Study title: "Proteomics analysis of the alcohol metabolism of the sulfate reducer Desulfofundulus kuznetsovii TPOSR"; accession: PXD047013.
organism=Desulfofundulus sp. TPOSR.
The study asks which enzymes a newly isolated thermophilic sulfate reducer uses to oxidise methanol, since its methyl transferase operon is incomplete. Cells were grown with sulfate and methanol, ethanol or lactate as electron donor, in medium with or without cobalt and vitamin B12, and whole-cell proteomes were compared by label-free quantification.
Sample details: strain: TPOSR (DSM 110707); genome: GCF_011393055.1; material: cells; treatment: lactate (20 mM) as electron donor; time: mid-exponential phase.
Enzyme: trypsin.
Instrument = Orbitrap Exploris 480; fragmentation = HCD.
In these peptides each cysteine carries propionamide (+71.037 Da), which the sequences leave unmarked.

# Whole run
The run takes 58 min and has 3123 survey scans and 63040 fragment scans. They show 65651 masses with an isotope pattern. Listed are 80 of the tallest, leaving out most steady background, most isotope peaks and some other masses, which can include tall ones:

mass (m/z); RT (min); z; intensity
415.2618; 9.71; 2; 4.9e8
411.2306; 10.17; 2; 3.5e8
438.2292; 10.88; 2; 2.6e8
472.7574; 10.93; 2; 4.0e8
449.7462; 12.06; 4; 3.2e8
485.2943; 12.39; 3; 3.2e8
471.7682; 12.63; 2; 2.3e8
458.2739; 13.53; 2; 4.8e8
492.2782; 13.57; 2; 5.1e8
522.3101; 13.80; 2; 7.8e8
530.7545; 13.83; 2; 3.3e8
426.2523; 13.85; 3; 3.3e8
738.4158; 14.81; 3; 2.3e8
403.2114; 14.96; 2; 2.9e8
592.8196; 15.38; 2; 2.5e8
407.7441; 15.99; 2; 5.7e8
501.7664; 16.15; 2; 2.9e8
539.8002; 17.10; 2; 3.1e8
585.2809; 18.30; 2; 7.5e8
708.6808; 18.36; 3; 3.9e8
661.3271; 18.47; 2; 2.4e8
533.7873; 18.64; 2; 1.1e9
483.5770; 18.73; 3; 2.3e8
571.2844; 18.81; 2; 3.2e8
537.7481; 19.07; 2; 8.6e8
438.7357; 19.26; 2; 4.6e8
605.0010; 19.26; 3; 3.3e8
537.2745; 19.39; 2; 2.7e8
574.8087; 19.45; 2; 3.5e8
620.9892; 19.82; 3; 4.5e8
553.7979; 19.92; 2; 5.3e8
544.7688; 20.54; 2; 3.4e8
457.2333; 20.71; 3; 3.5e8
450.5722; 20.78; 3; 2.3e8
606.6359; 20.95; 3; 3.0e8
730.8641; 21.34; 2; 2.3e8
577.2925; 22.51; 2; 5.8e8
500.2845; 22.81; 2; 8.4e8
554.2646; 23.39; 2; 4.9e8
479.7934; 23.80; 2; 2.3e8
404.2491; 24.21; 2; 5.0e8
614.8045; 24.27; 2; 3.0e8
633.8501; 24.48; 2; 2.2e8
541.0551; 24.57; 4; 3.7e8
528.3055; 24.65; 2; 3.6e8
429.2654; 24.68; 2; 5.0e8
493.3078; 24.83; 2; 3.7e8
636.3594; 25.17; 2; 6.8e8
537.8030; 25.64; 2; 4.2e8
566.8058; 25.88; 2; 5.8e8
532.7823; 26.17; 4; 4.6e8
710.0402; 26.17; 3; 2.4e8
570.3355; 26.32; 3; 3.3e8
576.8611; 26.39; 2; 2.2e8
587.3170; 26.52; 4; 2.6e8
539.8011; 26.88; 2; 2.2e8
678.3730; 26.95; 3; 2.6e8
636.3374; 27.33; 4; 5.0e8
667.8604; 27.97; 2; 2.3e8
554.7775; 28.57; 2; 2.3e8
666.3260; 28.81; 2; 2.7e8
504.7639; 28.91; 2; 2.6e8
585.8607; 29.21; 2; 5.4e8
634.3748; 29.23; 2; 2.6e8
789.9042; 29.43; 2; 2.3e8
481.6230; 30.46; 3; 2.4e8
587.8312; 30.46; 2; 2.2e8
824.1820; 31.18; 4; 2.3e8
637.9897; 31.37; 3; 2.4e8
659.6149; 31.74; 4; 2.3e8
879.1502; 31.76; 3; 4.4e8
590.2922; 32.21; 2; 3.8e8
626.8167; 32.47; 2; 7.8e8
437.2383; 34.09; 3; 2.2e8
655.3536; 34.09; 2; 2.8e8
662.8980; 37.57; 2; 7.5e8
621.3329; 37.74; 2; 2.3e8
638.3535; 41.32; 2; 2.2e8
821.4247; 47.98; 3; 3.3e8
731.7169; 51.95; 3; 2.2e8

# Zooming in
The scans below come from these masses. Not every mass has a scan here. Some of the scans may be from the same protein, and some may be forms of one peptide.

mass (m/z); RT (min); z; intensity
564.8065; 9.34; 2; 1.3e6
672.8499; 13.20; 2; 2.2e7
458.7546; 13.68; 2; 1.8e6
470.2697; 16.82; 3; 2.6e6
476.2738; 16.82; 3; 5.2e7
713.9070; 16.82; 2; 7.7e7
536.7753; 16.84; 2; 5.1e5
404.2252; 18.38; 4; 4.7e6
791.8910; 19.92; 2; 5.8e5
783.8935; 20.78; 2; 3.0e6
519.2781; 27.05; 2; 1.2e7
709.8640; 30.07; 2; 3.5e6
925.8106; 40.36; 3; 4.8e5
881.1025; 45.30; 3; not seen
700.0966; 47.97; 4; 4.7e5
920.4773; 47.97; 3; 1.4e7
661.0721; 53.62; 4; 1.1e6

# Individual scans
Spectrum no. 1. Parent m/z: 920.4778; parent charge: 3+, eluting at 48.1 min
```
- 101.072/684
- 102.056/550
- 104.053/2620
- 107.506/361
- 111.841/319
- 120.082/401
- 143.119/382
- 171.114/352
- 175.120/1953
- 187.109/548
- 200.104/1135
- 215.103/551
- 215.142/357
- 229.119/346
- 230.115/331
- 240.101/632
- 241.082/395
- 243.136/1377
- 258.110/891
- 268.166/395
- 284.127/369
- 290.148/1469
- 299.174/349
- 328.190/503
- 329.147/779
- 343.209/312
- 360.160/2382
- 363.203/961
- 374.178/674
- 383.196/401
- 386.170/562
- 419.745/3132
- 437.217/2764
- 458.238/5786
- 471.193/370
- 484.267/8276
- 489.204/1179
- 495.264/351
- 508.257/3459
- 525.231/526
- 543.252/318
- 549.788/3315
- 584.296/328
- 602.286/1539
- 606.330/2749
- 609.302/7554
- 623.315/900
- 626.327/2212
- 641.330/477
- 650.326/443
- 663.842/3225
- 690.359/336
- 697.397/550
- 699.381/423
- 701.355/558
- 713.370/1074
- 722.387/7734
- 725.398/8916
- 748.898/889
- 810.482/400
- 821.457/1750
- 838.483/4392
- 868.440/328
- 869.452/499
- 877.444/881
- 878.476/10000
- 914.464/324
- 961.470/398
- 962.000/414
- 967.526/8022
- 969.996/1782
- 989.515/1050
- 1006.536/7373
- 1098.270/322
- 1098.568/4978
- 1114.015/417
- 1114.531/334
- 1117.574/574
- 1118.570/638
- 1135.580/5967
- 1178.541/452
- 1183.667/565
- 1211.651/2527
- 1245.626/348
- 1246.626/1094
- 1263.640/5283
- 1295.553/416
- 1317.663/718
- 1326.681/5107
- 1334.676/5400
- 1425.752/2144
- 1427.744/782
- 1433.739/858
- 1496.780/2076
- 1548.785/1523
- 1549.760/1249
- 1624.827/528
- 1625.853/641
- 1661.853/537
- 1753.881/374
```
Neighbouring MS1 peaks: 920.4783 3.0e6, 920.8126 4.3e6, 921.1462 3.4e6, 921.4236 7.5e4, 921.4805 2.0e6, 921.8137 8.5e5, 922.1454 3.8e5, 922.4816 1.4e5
Candidate sequences:
#1 RSVDPAVLEMIDVAQEQGVITAFDR, very high, 99%
Protein: Carbon monoxide dehydrogenase (SAMN02745219_00981, A0A1M6DNC7, Desulfofundulus thermosubterraneus)
What each peak is: 175.12 (y1), 290.15 (y2), 437.22 (y3), 508.26 (y4), 609.30 (y5), 722.39 (y6), 821.46 (y7), 878.48 (y8), 1006.54 (y9), 1135.58 (y10), 1263.64 (y11), 1334.68 (y12), 1433.74 (y13), 1548.79 (y14), 1661.85 (y15), 961.47 (y17(2+)), 343.21 (b3), 458.24 (b4), 626.33 (b6), 725.40 (b7), 363.20 (b7(2+)), 838.48 (b8), 419.75 (b8(2+)), 967.53 (b9), 484.27 (b9(2+)), 1098.57 (b10), 549.79 (b10(2+)), 1211.65 (b11), 606.33 (b11(2+)), 1326.68 (b12), 663.84 (b12(2+)), 1425.75 (b13), 1496.78 (b14), 748.90 (b14(2+)), 1753.88 (b16), 877.44 (b16(2+)), 970.00 (b18(2+)), 989.52 (y9-NH3), 495.26 (y9-NH3(2+)), 1117.57 (y10-H2O), 1245.63 (y11-H2O), 623.32 (y11-H2O(2+)), 1317.66 (y12-NH3), 868.44 (b16-H2O(2+)), 810.48 (a8), 143.12 (int. AV-CO), 171.11 (int. AV), 187.11 (int. SV), 200.10 (int. AQ), 215.10 (int. VD), 215.14 (int. IT), 229.12 (int. ID), 230.12 (int. QE-CO), 240.10 (int. QE-H2O), 243.14 (int. LE), 258.11 (int. QE), 268.17 (int. PAV), 284.13 (int. DPA), 299.17 (int. VAQ), 328.19 (int. IDV), 329.15 (int. AQE), 360.16 (int. MID), 374.18 (int. LEM), 383.20 (int. VDPA), 386.17 (int. QEQ), 489.20 (int. EMID), 101.07 (immonium Q), 102.06 (immonium E), 104.05 (immonium M), 120.08 (immonium F), 1118.57 (y10-H2O iso1)

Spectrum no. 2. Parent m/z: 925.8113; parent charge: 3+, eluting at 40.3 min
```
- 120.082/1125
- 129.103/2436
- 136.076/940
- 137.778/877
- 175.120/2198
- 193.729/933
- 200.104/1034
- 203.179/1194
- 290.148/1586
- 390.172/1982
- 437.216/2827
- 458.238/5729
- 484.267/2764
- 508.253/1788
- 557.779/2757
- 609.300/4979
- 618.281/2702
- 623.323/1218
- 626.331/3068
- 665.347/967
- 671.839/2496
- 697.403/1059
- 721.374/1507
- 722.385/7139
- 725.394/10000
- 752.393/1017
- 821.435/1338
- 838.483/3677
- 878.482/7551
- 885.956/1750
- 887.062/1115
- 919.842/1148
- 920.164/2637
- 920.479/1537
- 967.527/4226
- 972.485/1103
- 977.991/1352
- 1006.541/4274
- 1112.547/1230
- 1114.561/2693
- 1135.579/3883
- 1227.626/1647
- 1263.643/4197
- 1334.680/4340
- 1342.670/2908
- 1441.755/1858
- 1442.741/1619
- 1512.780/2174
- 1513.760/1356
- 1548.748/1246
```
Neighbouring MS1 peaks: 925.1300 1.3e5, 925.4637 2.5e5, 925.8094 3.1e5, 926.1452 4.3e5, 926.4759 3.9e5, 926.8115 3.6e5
Against scan 1, the neutral mass is about 16.00 Da heavier. Recurring here: scan 1's y4, y5, y6, y8, y9, y10, y11 and y12. Moved by the same mass, divided by the ion's charge: scan 1's b10 to 1114.56, b10(2+) to 557.78, b11 to 1227.63, b12 to 1342.67, b12(2+) to 671.84.
Candidate sequences:
#1 RSVDPAVLEM[Oxidation]IDVAQEQGVITAFDR, very high, 99%
Protein: Carbon monoxide dehydrogenase (SAMN02745219_00981, A0A1M6DNC7, Desulfofundulus thermosubterraneus)
What each peak is: 175.12 (y1), 290.15 (y2), 437.22 (y3), 508.25 (y4), 609.30 (y5), 722.39 (y6), 878.48 (y8), 1006.54 (y9), 1135.58 (y10), 1263.64 (y11), 1334.68 (y12), 1548.75 (y14), 458.24 (b4), 626.33 (b6), 725.39 (b7), 838.48 (b8), 967.53 (b9), 484.27 (b9(2+)), 1114.56 (b10), 557.78 (b10(2+)), 1227.63 (b11), 1342.67 (b12), 671.84 (b12(2+)), 1441.76 (b13), 721.37 (b13(2+)), 1512.78 (b14), 977.99 (b18(2+)), 623.32 (y11-H2O(2+)), 697.40 (a7), 200.10 (int. AQ), 390.17 (int. LEM[Oxidation]), 120.08 (immonium F)

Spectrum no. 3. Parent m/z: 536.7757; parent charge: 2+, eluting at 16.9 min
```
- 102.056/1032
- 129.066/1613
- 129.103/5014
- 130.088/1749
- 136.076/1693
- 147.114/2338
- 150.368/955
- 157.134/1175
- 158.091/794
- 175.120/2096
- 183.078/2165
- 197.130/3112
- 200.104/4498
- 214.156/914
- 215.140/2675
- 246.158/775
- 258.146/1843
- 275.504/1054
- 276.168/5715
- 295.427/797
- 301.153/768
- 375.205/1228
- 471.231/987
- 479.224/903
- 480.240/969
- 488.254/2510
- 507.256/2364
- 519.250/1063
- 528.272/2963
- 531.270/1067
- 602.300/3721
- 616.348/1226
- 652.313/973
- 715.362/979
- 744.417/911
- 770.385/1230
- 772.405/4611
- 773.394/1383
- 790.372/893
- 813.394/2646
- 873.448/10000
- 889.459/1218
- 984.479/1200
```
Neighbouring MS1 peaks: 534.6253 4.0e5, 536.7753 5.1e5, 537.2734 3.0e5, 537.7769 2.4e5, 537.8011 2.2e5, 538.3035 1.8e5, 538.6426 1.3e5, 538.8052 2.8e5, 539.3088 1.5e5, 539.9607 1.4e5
Candidate sequences:
#1 AQTGINPDTR, very high, 99%
Protein: Small ribosomal subunit protein uS13 (rpsM, A0A1M6GA40, Desulfofundulus thermosubterraneus)
What each peak is: 175.12 (y1), 276.17 (y2), 488.25 (y4), 602.30 (y5), 772.41 (y7), 873.45 (y8), 200.10 (b2), 301.15 (b3), 158.09 (y1-NH3), 984.48 (y9-NH3), 183.08 (b2-NH3)

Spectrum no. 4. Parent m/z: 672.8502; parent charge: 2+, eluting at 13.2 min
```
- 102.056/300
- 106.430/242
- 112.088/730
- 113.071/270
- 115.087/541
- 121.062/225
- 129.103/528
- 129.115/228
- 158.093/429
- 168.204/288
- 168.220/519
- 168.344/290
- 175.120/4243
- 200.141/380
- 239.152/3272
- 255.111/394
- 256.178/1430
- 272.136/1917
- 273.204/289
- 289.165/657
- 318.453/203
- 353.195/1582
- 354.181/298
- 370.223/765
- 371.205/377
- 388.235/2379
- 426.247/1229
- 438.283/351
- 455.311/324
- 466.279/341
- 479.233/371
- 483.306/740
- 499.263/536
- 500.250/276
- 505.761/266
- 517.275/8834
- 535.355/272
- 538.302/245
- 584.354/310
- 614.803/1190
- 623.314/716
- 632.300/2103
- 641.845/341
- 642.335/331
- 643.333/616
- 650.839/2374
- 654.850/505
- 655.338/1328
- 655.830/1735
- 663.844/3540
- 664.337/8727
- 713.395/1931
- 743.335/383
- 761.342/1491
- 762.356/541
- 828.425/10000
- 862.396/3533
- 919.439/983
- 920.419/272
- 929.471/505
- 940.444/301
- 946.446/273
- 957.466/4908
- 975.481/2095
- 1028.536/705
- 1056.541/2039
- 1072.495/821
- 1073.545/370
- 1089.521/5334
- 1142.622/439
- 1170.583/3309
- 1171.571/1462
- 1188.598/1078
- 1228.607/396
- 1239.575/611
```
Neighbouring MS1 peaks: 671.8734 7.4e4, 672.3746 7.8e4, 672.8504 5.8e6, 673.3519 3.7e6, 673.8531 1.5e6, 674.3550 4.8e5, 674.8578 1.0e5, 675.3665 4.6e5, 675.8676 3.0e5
Candidate sequences:
#1 VRNLTEDEVNR, very high, 99%
Protein: Small ribosomal subunit protein uS13 (rpsM, A0A1M6GA40, Desulfofundulus thermosubterraneus)
What each peak is: 175.12 (y1), 289.17 (y2), 388.24 (y3), 517.28 (y4), 632.30 (y5), 761.34 (y6), 862.40 (y7), 975.48 (y8), 1089.52 (y9), 623.31 (y10(2+)), 256.18 (b2), 370.22 (b3), 483.31 (b4), 584.35 (b5), 713.40 (b6), 828.43 (b7), 957.47 (b8), 479.23 (b8(2+)), 1056.54 (b9), 1170.58 (b10), 158.09 (y1-NH3), 272.14 (y2-NH3), 371.21 (y3-NH3), 499.26 (y4-H2O), 500.25 (y4-NH3), 743.34 (y6-H2O), 1072.50 (y9-NH3), 1228.61 (y10-NH3), 614.80 (y10-NH3(2+)), 239.15 (b2-NH3), 353.20 (b3-NH3), 466.28 (b4-NH3), 940.44 (b8-NH3), 455.31 (a4), 929.47 (a8), 1028.54 (a9), 663.84 (precursor-H2O(2+)), 664.34 (precursor-NH3(2+)), 102.06 (immonium E), 112.09 (immonium R-NH3), 129.12 (immonium R)

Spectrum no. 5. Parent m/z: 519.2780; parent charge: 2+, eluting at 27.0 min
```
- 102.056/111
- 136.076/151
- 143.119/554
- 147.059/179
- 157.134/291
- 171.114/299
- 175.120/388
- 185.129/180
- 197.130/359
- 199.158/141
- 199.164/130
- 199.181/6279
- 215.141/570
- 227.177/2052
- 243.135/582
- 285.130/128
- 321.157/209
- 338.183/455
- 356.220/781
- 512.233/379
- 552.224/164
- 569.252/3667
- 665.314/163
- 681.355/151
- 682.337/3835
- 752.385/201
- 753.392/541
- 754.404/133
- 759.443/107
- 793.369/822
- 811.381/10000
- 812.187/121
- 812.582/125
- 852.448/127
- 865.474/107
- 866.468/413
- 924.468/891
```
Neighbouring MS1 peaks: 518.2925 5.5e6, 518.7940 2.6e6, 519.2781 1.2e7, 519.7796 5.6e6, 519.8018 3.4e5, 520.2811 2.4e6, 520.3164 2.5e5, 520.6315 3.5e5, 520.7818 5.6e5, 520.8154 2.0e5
Candidate sequences:
#1 LIEIGCYR, very high, 99%
Protein: Small ribosomal subunit protein uS13 (rpsM, A0A1M6GA40, Desulfofundulus thermosubterraneus)
What each peak is: 175.12 (y1), 338.18 (y2), 512.23 (y3), 569.25 (y4), 285.13 (y4(2+)), 682.34 (y5), 811.38 (y6), 924.47 (y7), 227.18 (b2), 356.22 (b3), 321.16 (y2-NH3), 552.22 (y4-NH3), 665.31 (y5-NH3), 793.37 (y6-H2O), 199.18 (a2), 143.12 (int. IG-CO), 171.11 (int. IG), 215.14 (int. IE-CO), 243.14 (int. IE), 102.06 (immonium E), 136.08 (immonium Y)

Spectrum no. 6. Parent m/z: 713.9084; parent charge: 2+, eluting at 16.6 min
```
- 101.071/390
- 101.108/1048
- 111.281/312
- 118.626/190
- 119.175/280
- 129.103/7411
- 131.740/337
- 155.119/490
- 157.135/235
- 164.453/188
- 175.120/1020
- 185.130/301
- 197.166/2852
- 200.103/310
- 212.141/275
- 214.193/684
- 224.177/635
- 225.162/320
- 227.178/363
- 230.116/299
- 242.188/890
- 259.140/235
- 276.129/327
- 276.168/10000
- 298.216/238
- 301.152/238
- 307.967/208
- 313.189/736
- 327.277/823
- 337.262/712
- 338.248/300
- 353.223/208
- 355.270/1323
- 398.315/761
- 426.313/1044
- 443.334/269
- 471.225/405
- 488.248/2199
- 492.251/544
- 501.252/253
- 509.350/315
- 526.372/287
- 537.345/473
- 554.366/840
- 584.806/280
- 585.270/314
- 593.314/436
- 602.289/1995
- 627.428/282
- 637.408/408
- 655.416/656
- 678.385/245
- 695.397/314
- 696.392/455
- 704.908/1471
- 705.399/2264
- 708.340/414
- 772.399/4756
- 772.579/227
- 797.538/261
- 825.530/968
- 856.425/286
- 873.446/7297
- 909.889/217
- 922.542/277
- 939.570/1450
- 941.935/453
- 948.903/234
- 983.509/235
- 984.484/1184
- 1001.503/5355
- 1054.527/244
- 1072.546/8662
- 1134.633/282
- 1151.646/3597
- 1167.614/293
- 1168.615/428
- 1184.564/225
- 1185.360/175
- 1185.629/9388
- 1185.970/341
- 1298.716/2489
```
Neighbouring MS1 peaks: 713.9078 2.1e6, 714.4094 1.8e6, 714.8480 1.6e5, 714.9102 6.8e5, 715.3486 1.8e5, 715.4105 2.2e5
Against scan 3, the neutral mass is about 354.27 Da heavier. The two peak together, so the shorter may have broken off the longer in the ion source. The peaks in common include that scan's y1, y2, y4, y5, y7 and y8. Shifted by that mass: scan 3's b2 to 554.37 (b5 here), b3 to 655.42 (b6 here).
Candidate sequences:
#1 KILAQTGINPDTR, very high, 99%
Protein: Small ribosomal subunit protein uS13 (rpsM, A0A1M6GA40, Desulfofundulus thermosubterraneus)
What each peak is: 175.12 (y1), 276.17 (y2), 488.25 (y4), 602.29 (y5), 772.40 (y7), 873.45 (y8), 1001.50 (y9), 501.25 (y9(2+)), 1072.55 (y10), 1185.63 (y11), 593.31 (y11(2+)), 1298.72 (y12), 242.19 (b2), 355.27 (b3), 426.31 (b4), 554.37 (b5), 655.42 (b6), 825.53 (b8), 939.57 (b9), 1151.65 (b11), 259.14 (y2-NH3), 471.23 (y4-NH3), 585.27 (y5-NH3), 856.43 (y8-NH3), 983.51 (y9-H2O), 984.48 (y9-NH3), 492.25 (y9-H2O(2+)), 1054.53 (y10-H2O), 1167.61 (y11-H2O), 1168.62 (y11-NH3), 584.81 (y11-NH3(2+)), 224.18 (b2-H2O), 225.16 (b2-NH3), 337.26 (b3-H2O), 338.25 (b3-NH3), 537.35 (b5-NH3), 637.41 (b6-H2O), 922.54 (b9-NH3), 1134.63 (b11-NH3), 101.11 (a1), 214.19 (a2), 327.28 (a3), 398.32 (a4), 526.37 (a5), 704.91 (precursor-H2O(2+)), 705.40 (precursor-NH3(2+)), 157.14 (int. LA-CO), 185.13 (int. LA), 200.10 (int. AQ), 227.18 (int. IL), 230.12 (int. QT), 298.22 (int. ILA), 301.15 (int. AQT), 313.19 (int. LAQ), 101.07 (immonium Q)

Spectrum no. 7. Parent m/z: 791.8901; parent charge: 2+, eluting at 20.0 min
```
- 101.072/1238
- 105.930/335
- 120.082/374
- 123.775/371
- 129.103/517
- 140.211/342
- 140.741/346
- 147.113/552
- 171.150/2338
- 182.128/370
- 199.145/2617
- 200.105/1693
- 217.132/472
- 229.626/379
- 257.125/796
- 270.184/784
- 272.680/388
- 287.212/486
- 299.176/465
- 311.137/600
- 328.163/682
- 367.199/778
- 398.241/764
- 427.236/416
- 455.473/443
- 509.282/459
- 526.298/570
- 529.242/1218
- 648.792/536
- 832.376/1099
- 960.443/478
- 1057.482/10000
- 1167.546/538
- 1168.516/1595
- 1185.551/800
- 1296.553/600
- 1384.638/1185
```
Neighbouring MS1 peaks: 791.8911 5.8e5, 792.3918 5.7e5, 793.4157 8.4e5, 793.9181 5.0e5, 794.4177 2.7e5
Candidate sequences: no reliable match

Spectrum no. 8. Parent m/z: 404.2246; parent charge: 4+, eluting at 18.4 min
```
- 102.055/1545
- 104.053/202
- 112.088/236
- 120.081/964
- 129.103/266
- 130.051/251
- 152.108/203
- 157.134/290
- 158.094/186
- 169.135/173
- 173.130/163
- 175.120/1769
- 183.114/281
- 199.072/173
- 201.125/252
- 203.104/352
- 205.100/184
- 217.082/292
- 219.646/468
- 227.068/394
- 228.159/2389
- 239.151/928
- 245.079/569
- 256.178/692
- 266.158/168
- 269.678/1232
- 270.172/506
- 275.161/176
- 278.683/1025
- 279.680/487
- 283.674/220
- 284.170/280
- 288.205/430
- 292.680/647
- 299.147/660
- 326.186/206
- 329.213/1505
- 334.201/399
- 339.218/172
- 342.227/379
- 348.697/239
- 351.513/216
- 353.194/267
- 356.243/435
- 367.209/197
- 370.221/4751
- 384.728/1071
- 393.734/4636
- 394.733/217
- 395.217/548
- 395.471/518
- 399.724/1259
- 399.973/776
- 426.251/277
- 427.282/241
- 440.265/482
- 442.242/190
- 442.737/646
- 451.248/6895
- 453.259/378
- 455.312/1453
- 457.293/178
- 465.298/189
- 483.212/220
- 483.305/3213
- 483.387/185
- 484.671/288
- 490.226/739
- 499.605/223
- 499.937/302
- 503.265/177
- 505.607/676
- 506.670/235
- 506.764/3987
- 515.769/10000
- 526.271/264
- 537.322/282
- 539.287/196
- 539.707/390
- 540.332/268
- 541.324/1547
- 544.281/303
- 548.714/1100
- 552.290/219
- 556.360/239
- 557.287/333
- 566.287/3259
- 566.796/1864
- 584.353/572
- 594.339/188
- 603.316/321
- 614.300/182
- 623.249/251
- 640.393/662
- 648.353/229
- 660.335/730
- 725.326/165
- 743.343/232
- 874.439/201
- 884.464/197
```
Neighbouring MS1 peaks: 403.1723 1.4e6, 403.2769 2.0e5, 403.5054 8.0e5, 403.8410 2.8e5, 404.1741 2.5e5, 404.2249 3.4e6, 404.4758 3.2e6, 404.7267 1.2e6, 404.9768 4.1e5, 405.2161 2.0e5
Compared with scan 4, the neutral mass is about 269.18 Da heavier. Recurring here: that scan's b2, b3, b4, b5 and y1.
Candidate sequences:
#1 VRNLTEDEVNRLR, very high, 99%
Protein: Small ribosomal subunit protein uS13 (rpsM, A0A1M6GA40, Desulfofundulus thermosubterraneus)
What each peak is: 175.12 (y1), 288.21 (y2), 279.68 (y4(2+)), 329.21 (y5(2+)), 393.73 (y6(2+)), 451.25 (y7(2+)), 515.77 (y8(2+)), 566.29 (y9(2+)), 505.61 (y12(3+)), 256.18 (b2), 370.22 (b3), 483.31 (b4), 584.35 (b5), 292.68 (b5(2+)), 158.09 (y1-NH3), 427.28 (y3-NH3), 541.32 (y4-NH3), 640.39 (y5-NH3), 384.73 (y6-H2O(2+)), 884.46 (y7-NH3), 442.24 (y7-H2O(2+)), 442.74 (y7-NH3(2+)), 506.76 (y8-H2O(2+)), 557.29 (y9-H2O(2+)), 239.15 (b2-NH3), 353.19 (b3-NH3), 465.30 (b4-H2O), 283.67 (b5-H2O(2+)), 284.17 (b5-NH3(2+)), 342.23 (a3), 455.31 (a4), 556.36 (a5), 399.72 (precursor-H2O(4+)), 399.97 (precursor-NH3(4+)), 217.08 (int. ED-CO), 227.07 (int. ED-H2O), 245.08 (int. ED), 102.06 (immonium E), 112.09 (immonium R-NH3)

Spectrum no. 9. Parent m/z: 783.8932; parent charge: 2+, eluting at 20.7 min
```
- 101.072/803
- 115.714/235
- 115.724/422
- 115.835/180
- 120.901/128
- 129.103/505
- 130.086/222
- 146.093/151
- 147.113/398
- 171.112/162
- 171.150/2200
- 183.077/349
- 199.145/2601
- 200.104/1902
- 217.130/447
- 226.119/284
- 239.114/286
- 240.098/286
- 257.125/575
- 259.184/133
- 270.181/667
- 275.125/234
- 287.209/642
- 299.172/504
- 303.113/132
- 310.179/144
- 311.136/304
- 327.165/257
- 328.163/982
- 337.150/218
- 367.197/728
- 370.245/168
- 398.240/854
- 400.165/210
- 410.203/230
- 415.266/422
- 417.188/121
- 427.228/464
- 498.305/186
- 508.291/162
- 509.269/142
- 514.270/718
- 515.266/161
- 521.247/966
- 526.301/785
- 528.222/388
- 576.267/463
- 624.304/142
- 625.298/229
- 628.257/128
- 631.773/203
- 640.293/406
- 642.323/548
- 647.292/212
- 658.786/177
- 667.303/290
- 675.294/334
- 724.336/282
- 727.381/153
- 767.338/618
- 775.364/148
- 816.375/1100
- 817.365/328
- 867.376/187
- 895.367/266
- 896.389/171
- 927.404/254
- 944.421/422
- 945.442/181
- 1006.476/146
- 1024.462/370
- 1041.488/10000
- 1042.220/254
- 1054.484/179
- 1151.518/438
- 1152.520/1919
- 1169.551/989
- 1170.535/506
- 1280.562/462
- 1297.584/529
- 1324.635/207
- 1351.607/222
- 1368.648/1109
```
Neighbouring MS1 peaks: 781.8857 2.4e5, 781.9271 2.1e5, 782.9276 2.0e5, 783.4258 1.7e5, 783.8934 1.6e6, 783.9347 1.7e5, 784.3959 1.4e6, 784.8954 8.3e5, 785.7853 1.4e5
Candidate sequences:
#1 VVAQQPQCQFGYK, very high, 99%
Protein: Carbon monoxide dehydrogenase (SAMN02745219_00981, A0A1M6DNC7, Desulfofundulus thermosubterraneus)
What each peak is: 147.11 (y1), 310.18 (y2), 367.20 (y3), 514.27 (y4), 642.32 (y5), 816.38 (y6), 944.42 (y7), 1041.49 (y8), 521.25 (y8(2+)), 1169.55 (y9), 1297.58 (y10), 1368.65 (y11), 199.15 (b2), 270.18 (b3), 398.24 (b4), 526.30 (b5), 129.10 (y1-H2O), 130.09 (y1-NH3), 625.30 (y5-NH3), 927.40 (y7-NH3), 1024.46 (y8-NH3), 1152.52 (y9-NH3), 1280.56 (y10-NH3), 1351.61 (y11-NH3), 508.29 (b5-H2O), 509.27 (b5-NH3), 171.15 (a2), 370.25 (a4), 498.31 (a5), 775.36 (precursor-NH3(2+)), 171.11 (int. VA), 200.10 (int. AQ), 226.12 (int. QP), 257.13 (int. QQ), 299.17 (int. VAQ), 303.11 (int. QC), 328.16 (int. AQQ), 400.17 (int. PQC), 528.22 (int. QPQC), 675.29 (int. PQCQF), 101.07 (immonium Q)

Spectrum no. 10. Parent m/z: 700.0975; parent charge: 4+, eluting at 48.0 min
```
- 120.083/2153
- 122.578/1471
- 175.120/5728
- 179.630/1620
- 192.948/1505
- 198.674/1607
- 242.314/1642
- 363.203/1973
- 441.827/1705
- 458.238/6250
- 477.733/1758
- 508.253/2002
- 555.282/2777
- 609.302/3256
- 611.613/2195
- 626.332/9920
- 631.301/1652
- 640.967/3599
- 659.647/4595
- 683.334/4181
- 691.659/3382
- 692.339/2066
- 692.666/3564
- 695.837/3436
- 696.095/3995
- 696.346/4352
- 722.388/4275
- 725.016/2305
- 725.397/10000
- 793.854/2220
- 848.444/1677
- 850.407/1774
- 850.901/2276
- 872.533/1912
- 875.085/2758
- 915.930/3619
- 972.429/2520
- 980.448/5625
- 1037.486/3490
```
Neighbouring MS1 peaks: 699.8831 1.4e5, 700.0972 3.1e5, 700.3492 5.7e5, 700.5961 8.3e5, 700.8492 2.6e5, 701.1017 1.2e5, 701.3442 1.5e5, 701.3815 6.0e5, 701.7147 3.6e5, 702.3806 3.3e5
Against scan 1, this peptide measures about 37.95 Da heavier. Shared peaks include scan 1's b4, b6, b7, b7(2+), y1, y4, y5 and y6. Shifted by that mass, divided by the ion's charge: scan 1's y17(2+) to 980.45.
Candidate sequences:
#1 RSVDPAVLEMIDVAQEQGVITAFDR plus a calcium ion in place of two protons (+37.947 Da), site not determined, high, 90%
Protein: Carbon monoxide dehydrogenase (SAMN02745219_00981, A0A1M6DNC7, Desulfofundulus thermosubterraneus)
What each peak is: 175.12 (y1), 508.25 (y4), 609.30 (y5), 722.39 (y6), 793.85 (y14(2+)), 850.41 (y15(2+)), 915.93 (y16(2+)), 980.45 (y17(2+)), 458.24 (b4), 626.33 (b6), 725.40 (b7), 363.20 (b7(2+)), 695.84 (precursor-NH3(4+)), 120.08 (immonium F), 850.90 (y15(2+) iso1)

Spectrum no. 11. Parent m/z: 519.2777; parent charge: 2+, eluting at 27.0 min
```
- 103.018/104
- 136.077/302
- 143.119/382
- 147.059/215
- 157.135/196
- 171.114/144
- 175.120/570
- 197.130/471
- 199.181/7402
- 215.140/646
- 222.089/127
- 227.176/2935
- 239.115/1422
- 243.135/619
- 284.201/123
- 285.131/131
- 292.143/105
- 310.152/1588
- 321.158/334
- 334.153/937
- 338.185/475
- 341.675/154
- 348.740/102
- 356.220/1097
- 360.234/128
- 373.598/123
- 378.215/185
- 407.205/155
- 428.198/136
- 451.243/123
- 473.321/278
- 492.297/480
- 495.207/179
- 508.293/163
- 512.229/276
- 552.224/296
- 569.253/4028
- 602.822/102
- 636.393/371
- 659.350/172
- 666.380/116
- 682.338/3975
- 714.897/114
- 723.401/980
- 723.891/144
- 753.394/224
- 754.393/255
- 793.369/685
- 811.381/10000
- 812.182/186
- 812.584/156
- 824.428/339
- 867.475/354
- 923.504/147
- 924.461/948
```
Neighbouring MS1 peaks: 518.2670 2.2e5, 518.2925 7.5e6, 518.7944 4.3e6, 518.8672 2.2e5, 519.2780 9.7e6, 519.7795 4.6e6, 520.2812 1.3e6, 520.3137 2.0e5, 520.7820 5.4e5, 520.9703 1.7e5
The same precursor as scan 5 and at about the same time. The peaks in common include that scan's y1, y2, y3, y4, y4(2+), y5, y6 and y7.
Candidate sequences:
#1 LIEIGCYR, very high, 99%
Protein: Small ribosomal subunit protein uS13 (rpsM, A0A1M6GA40, Desulfofundulus thermosubterraneus)
What each peak is: 175.12 (y1), 338.19 (y2), 512.23 (y3), 569.25 (y4), 285.13 (y4(2+)), 682.34 (y5), 341.68 (y5(2+)), 811.38 (y6), 924.46 (y7), 227.18 (b2), 356.22 (b3), 321.16 (y2-NH3), 495.21 (y3-NH3), 552.22 (y4-NH3), 793.37 (y6-H2O), 199.18 (a2), 143.12 (int. IG-CO), 171.11 (int. IG), 215.14 (int. IE-CO), 243.14 (int. IE), 136.08 (immonium Y)

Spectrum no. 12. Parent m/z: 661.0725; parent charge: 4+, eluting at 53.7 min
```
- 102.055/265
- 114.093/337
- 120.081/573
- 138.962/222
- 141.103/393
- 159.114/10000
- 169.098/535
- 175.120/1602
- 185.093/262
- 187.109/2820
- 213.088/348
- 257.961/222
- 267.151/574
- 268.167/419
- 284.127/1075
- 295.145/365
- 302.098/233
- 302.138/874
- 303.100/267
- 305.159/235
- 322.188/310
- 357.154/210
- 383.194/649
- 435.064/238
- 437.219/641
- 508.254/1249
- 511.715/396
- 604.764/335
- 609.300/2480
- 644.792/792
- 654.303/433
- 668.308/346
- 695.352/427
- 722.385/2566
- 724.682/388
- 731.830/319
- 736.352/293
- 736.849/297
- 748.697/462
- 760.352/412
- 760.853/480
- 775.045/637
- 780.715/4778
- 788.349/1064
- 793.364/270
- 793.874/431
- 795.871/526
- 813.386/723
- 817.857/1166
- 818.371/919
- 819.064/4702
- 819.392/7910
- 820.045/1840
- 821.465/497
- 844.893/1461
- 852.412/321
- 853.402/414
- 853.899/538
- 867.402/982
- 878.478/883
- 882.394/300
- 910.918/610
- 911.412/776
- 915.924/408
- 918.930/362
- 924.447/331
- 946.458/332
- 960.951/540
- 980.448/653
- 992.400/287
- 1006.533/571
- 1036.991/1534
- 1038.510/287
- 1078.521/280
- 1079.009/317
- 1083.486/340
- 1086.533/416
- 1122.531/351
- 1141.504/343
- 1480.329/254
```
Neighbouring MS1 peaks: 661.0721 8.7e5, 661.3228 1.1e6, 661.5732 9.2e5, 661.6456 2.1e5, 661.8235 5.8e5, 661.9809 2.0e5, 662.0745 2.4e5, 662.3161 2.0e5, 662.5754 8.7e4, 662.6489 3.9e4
Compared with scan 10, the neutral mass is about 156.10 Da lighter. Shared peaks include scan 10's y1, y4, y5, y6, y16(2+) and y17(2+). Shifted by that mass: that scan's b4 to 302.14 (b3 here).
Candidate sequences:
#1 SVDPAVLEMIDVAQEQGVITAFDR with a calcium ion in place of two protons (+37.947 Da) (unlocalised), high, 90%
Protein: Carbon monoxide dehydrogenase (SAMN02745219_00981, A0A1M6DNC7, Desulfofundulus thermosubterraneus)
What each peak is: 175.12 (y1), 437.22 (y3), 508.25 (y4), 609.30 (y5), 305.16 (y5(2+)), 722.39 (y6), 821.47 (y7), 878.48 (y8), 1006.53 (y9), 793.87 (y14(2+)), 915.92 (y16(2+)), 980.45 (y17(2+)), 1036.99 (y18(2+)), 1086.53 (y19(2+)), 187.11 (b2), 302.14 (b3), 169.10 (b2-H2O), 284.13 (b3-H2O), 924.45 (b9-H2O), 159.11 (a2), 185.09 (int. DP-CO), 213.09 (int. DP), 268.17 (int. PAV), 383.19 (int. VDPA), 102.06 (immonium E), 120.08 (immonium F)

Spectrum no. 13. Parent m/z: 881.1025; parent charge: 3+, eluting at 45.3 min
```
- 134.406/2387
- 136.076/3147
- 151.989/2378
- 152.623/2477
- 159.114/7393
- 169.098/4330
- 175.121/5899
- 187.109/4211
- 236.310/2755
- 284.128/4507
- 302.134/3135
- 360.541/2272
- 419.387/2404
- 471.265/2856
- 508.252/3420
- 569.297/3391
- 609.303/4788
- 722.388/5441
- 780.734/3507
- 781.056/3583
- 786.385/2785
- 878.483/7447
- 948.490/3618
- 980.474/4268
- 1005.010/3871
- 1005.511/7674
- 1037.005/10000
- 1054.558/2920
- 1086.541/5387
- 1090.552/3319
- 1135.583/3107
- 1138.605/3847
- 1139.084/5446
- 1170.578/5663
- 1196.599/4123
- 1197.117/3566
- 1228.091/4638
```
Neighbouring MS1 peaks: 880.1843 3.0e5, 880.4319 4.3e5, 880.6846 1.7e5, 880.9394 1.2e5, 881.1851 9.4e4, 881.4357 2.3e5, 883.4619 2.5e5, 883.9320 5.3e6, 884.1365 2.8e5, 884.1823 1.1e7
Candidate sequences:
#1 SVDPAVLEM[Oxidation]IDVAQEQGVITAFDR with a sodium ion in place of a proton (+21.982 Da); the site is not settled, low, 40%
#2 other, low, 60%
Protein: Carbon monoxide dehydrogenase (SAMN02745219_00981, A0A1M6DNC7, Desulfofundulus thermosubterraneus), if the peptide is right
What each peak is: 175.12 (y1), 508.25 (y4), 609.30 (y5), 722.39 (y6), 878.48 (y8), 1135.58 (y10), 980.47 (y17(2+)), 1037.01 (y18(2+)), 1086.54 (y19(2+)), 1170.58 (y21(2+)), 1228.09 (y22(2+)), 187.11 (b2), 302.13 (b3), 569.30 (b6), 1005.01 (y18-CH4SO(2+)), 169.10 (b2-H2O), 284.13 (b3-H2O), 159.11 (a2), 1005.51 (y18-CH4SO(2+) iso1)

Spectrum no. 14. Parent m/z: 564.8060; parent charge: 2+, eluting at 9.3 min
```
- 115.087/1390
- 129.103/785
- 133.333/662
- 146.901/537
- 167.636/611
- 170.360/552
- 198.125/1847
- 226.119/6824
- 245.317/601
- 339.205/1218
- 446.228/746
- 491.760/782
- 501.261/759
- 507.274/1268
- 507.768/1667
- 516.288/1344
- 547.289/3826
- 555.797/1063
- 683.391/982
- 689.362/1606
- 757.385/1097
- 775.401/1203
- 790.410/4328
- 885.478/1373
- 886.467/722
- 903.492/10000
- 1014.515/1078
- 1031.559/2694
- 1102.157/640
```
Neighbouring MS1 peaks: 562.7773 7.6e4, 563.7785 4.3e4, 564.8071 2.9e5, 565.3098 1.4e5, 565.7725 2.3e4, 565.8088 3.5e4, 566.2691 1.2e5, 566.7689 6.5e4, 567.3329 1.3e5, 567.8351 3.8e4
Candidate sequences:
#1 PQLTSRPSDK, very high, 99%
Protein: Carbon monoxide dehydrogenase (SAMN02745219_00981, A0A1M6DNC7, Desulfofundulus thermosubterraneus)
What each peak is: 446.23 (y4), 689.36 (y6), 790.41 (y7), 903.49 (y8), 1031.56 (y9), 516.29 (y9(2+)), 226.12 (b2), 339.21 (b3), 683.39 (b6), 491.76 (b9(2+)), 129.10 (y1-H2O), 885.48 (y8-H2O), 886.47 (y8-NH3), 1014.52 (y9-NH3), 507.27 (y9-H2O(2+)), 507.77 (y9-NH3(2+)), 198.13 (a2), 555.80 (precursor-H2O(2+))

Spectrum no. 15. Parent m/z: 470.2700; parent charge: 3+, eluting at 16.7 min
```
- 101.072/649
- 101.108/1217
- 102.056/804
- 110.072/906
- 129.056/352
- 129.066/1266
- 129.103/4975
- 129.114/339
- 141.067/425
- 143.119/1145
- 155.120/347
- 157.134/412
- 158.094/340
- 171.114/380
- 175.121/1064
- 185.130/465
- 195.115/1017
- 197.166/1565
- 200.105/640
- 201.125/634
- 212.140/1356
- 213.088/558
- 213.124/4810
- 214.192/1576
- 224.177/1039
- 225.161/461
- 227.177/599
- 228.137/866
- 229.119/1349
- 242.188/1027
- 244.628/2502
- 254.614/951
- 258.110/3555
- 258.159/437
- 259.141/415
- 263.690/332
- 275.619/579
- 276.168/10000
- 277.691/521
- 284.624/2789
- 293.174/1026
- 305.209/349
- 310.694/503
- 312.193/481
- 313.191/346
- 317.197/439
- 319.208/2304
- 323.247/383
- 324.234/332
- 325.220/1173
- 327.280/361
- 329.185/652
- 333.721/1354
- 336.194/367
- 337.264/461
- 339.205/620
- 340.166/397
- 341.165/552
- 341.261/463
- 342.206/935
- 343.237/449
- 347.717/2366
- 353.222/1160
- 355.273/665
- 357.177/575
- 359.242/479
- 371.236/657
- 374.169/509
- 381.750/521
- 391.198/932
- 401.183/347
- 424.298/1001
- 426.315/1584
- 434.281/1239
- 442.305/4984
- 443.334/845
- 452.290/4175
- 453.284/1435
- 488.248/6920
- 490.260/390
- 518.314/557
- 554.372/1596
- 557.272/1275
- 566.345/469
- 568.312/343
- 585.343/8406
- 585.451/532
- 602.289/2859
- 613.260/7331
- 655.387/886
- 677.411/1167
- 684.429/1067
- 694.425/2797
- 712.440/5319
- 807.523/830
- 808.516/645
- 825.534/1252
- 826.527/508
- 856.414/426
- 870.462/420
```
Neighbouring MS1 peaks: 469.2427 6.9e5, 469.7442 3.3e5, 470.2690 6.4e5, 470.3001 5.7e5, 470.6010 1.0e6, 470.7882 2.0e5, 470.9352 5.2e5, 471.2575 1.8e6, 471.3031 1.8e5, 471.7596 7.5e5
Relative to scan 6, this peptide measures about 18.01 Da lighter. Recurring here: that scan's b2, b3, b4, b5, y1, y2, y4 and y5. Shifted by that mass: scan 6's b8 to 807.52.
Candidate sequences:
#1 KILAQT[Dehydrated]GINPDTR, high, 90%
Protein: Small ribosomal subunit protein uS13 (rpsM, A0A1M6GA40, Desulfofundulus thermosubterraneus)
What each peak is: 175.12 (y1), 276.17 (y2), 391.20 (y3), 488.25 (y4), 244.63 (y4(2+)), 602.29 (y5), 242.19 (b2), 355.27 (b3), 426.32 (b4), 554.37 (b5), 277.69 (b5(2+)), 319.21 (b6(2+)), 694.43 (b7), 347.72 (b7(2+)), 807.52 (b8), 158.09 (y1-NH3), 258.16 (y2-H2O), 259.14 (y2-NH3), 374.17 (y3-NH3), 224.18 (b2-H2O), 225.16 (b2-NH3), 337.26 (b3-H2O), 310.69 (b6-NH3(2+)), 677.41 (b7-NH3), 339.21 (b7-NH3(2+)), 101.11 (a1), 214.19 (a2), 327.28 (a3), 313.19 (int. LAQ), 340.17 (int. AQT[Dehydrated]G), 101.07 (immonium Q), 129.11 (immonium R)

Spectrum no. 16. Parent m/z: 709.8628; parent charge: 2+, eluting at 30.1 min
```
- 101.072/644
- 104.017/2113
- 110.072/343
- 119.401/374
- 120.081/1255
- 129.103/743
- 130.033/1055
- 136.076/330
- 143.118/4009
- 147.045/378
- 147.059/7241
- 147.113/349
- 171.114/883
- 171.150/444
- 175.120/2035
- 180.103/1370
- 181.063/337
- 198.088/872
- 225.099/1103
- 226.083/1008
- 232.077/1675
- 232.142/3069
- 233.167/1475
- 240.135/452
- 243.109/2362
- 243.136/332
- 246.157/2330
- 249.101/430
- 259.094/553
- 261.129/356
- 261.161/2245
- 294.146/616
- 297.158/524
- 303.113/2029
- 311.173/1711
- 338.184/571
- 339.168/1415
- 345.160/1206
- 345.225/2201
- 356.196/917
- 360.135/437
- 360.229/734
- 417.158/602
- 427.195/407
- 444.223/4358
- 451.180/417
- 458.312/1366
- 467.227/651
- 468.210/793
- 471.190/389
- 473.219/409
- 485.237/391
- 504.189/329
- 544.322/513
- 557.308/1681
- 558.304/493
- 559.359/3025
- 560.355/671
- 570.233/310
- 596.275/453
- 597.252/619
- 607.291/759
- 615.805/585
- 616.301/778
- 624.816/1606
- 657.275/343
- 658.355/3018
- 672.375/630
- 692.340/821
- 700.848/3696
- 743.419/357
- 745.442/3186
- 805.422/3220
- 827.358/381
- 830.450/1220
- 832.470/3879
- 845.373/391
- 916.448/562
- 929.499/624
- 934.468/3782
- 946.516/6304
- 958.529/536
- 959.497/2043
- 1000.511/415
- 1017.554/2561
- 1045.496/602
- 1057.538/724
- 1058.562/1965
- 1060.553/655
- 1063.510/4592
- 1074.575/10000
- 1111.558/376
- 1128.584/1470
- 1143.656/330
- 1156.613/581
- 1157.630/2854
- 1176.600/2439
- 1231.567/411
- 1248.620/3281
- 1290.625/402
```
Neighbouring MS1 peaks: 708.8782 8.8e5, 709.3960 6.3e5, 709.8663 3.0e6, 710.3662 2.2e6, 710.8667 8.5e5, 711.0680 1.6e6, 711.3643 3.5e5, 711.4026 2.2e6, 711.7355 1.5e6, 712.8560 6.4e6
Candidate sequences:
#1 GICGANSWTIVAR, high, 90%
Protein: Carbon monoxide dehydrogenase (SAMN02745219_00981, A0A1M6DNC7, Desulfofundulus thermosubterraneus)
What each peak is: 175.12 (y1), 246.16 (y2), 345.23 (y3), 458.31 (y4), 559.36 (y5), 745.44 (y6), 832.47 (y7), 946.52 (y8), 1017.55 (y9), 1074.58 (y10), 1248.62 (y11), 624.82 (y11(2+)), 171.11 (b2), 345.16 (b3), 473.22 (b5), 929.50 (y8-NH3), 1057.54 (y10-NH3), 615.81 (y11-H2O(2+)), 616.30 (y11-NH3(2+)), 570.23 (b6-NH3), 657.28 (b7-NH3), 143.12 (a2), 303.11 (int. CGA), 417.16 (int. CGAN)
Probably co-isolated: QNIEEFTLPDGR (2+), giving 232.14 (y2), 243.11 (b2), 356.20 (b3), 444.22 (y4), 485.24 (b4), 557.31 (y5), 658.36 (y6), 805.42 (y7), 934.47 (y8), 1063.51 (y9), 1176.60 (y10)

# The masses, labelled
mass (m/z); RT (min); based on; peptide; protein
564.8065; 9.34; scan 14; PQLTSRPSDK; Carbon monoxide dehydrogenase (A0A1M6DNC7)
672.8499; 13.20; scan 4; VRNLTEDEVNR; rpsM
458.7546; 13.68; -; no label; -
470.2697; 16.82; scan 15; KILAQT[Dehydrated]GINPDTR; rpsM
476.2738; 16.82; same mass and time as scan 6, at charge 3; KILAQTGINPDTR; rpsM
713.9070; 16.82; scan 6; KILAQTGINPDTR; rpsM
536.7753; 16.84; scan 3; AQTGINPDTR; rpsM
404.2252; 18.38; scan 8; VRNLTEDEVNRLR; rpsM
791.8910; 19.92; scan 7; no label; -
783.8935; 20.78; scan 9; VVAQQPQCQFGYK; Carbon monoxide dehydrogenase (A0A1M6DNC7)
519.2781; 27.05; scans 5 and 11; LIEIGCYR; rpsM
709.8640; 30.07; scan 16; GICGANSWTIVAR; Carbon monoxide dehydrogenase (A0A1M6DNC7)
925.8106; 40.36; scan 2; RSVDPAVLEM[Oxidation]IDVAQEQGVITAFDR; Carbon monoxide dehydrogenase (A0A1M6DNC7)
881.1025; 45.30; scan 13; SVDPAVLEM[Oxidation]IDVAQEQGVITAFDR + a sodium ion in place of a proton (+21.982 Da) (site open) (only a guess); Carbon monoxide dehydrogenase (A0A1M6DNC7), if the peptide is right
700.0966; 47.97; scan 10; RSVDPAVLEMIDVAQEQGVITAFDR with a calcium ion in place of two protons (+37.947 Da) (unlocalised); Carbon monoxide dehydrogenase (A0A1M6DNC7)
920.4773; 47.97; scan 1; RSVDPAVLEMIDVAQEQGVITAFDR; Carbon monoxide dehydrogenase (A0A1M6DNC7)
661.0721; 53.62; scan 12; SVDPAVLEMIDVAQEQGVITAFDR with a calcium ion in place of two protons (+37.947 Da) (unlocalised); Carbon monoxide dehydrogenase (A0A1M6DNC7)

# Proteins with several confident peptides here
- Scans 1, 2, 9, 10, 12, 14 and 16: 5 peptides of Carbon monoxide dehydrogenase (SAMN02745219_00981, A0A1M6DNC7, Desulfofundulus thermosubterraneus). These scans cover residues 7-16, 28-65 and 89-101 of its 673 residues. Scan 13 may belong here too.
- Scans 3, 4, 5, 6, 8, 11 and 15: 5 peptides of Small ribosomal subunit protein uS13 (rpsM, A0A1M6GA40, Desulfofundulus thermosubterraneus). These scans cover residues 32-57 and 81-88 of its 123 residues.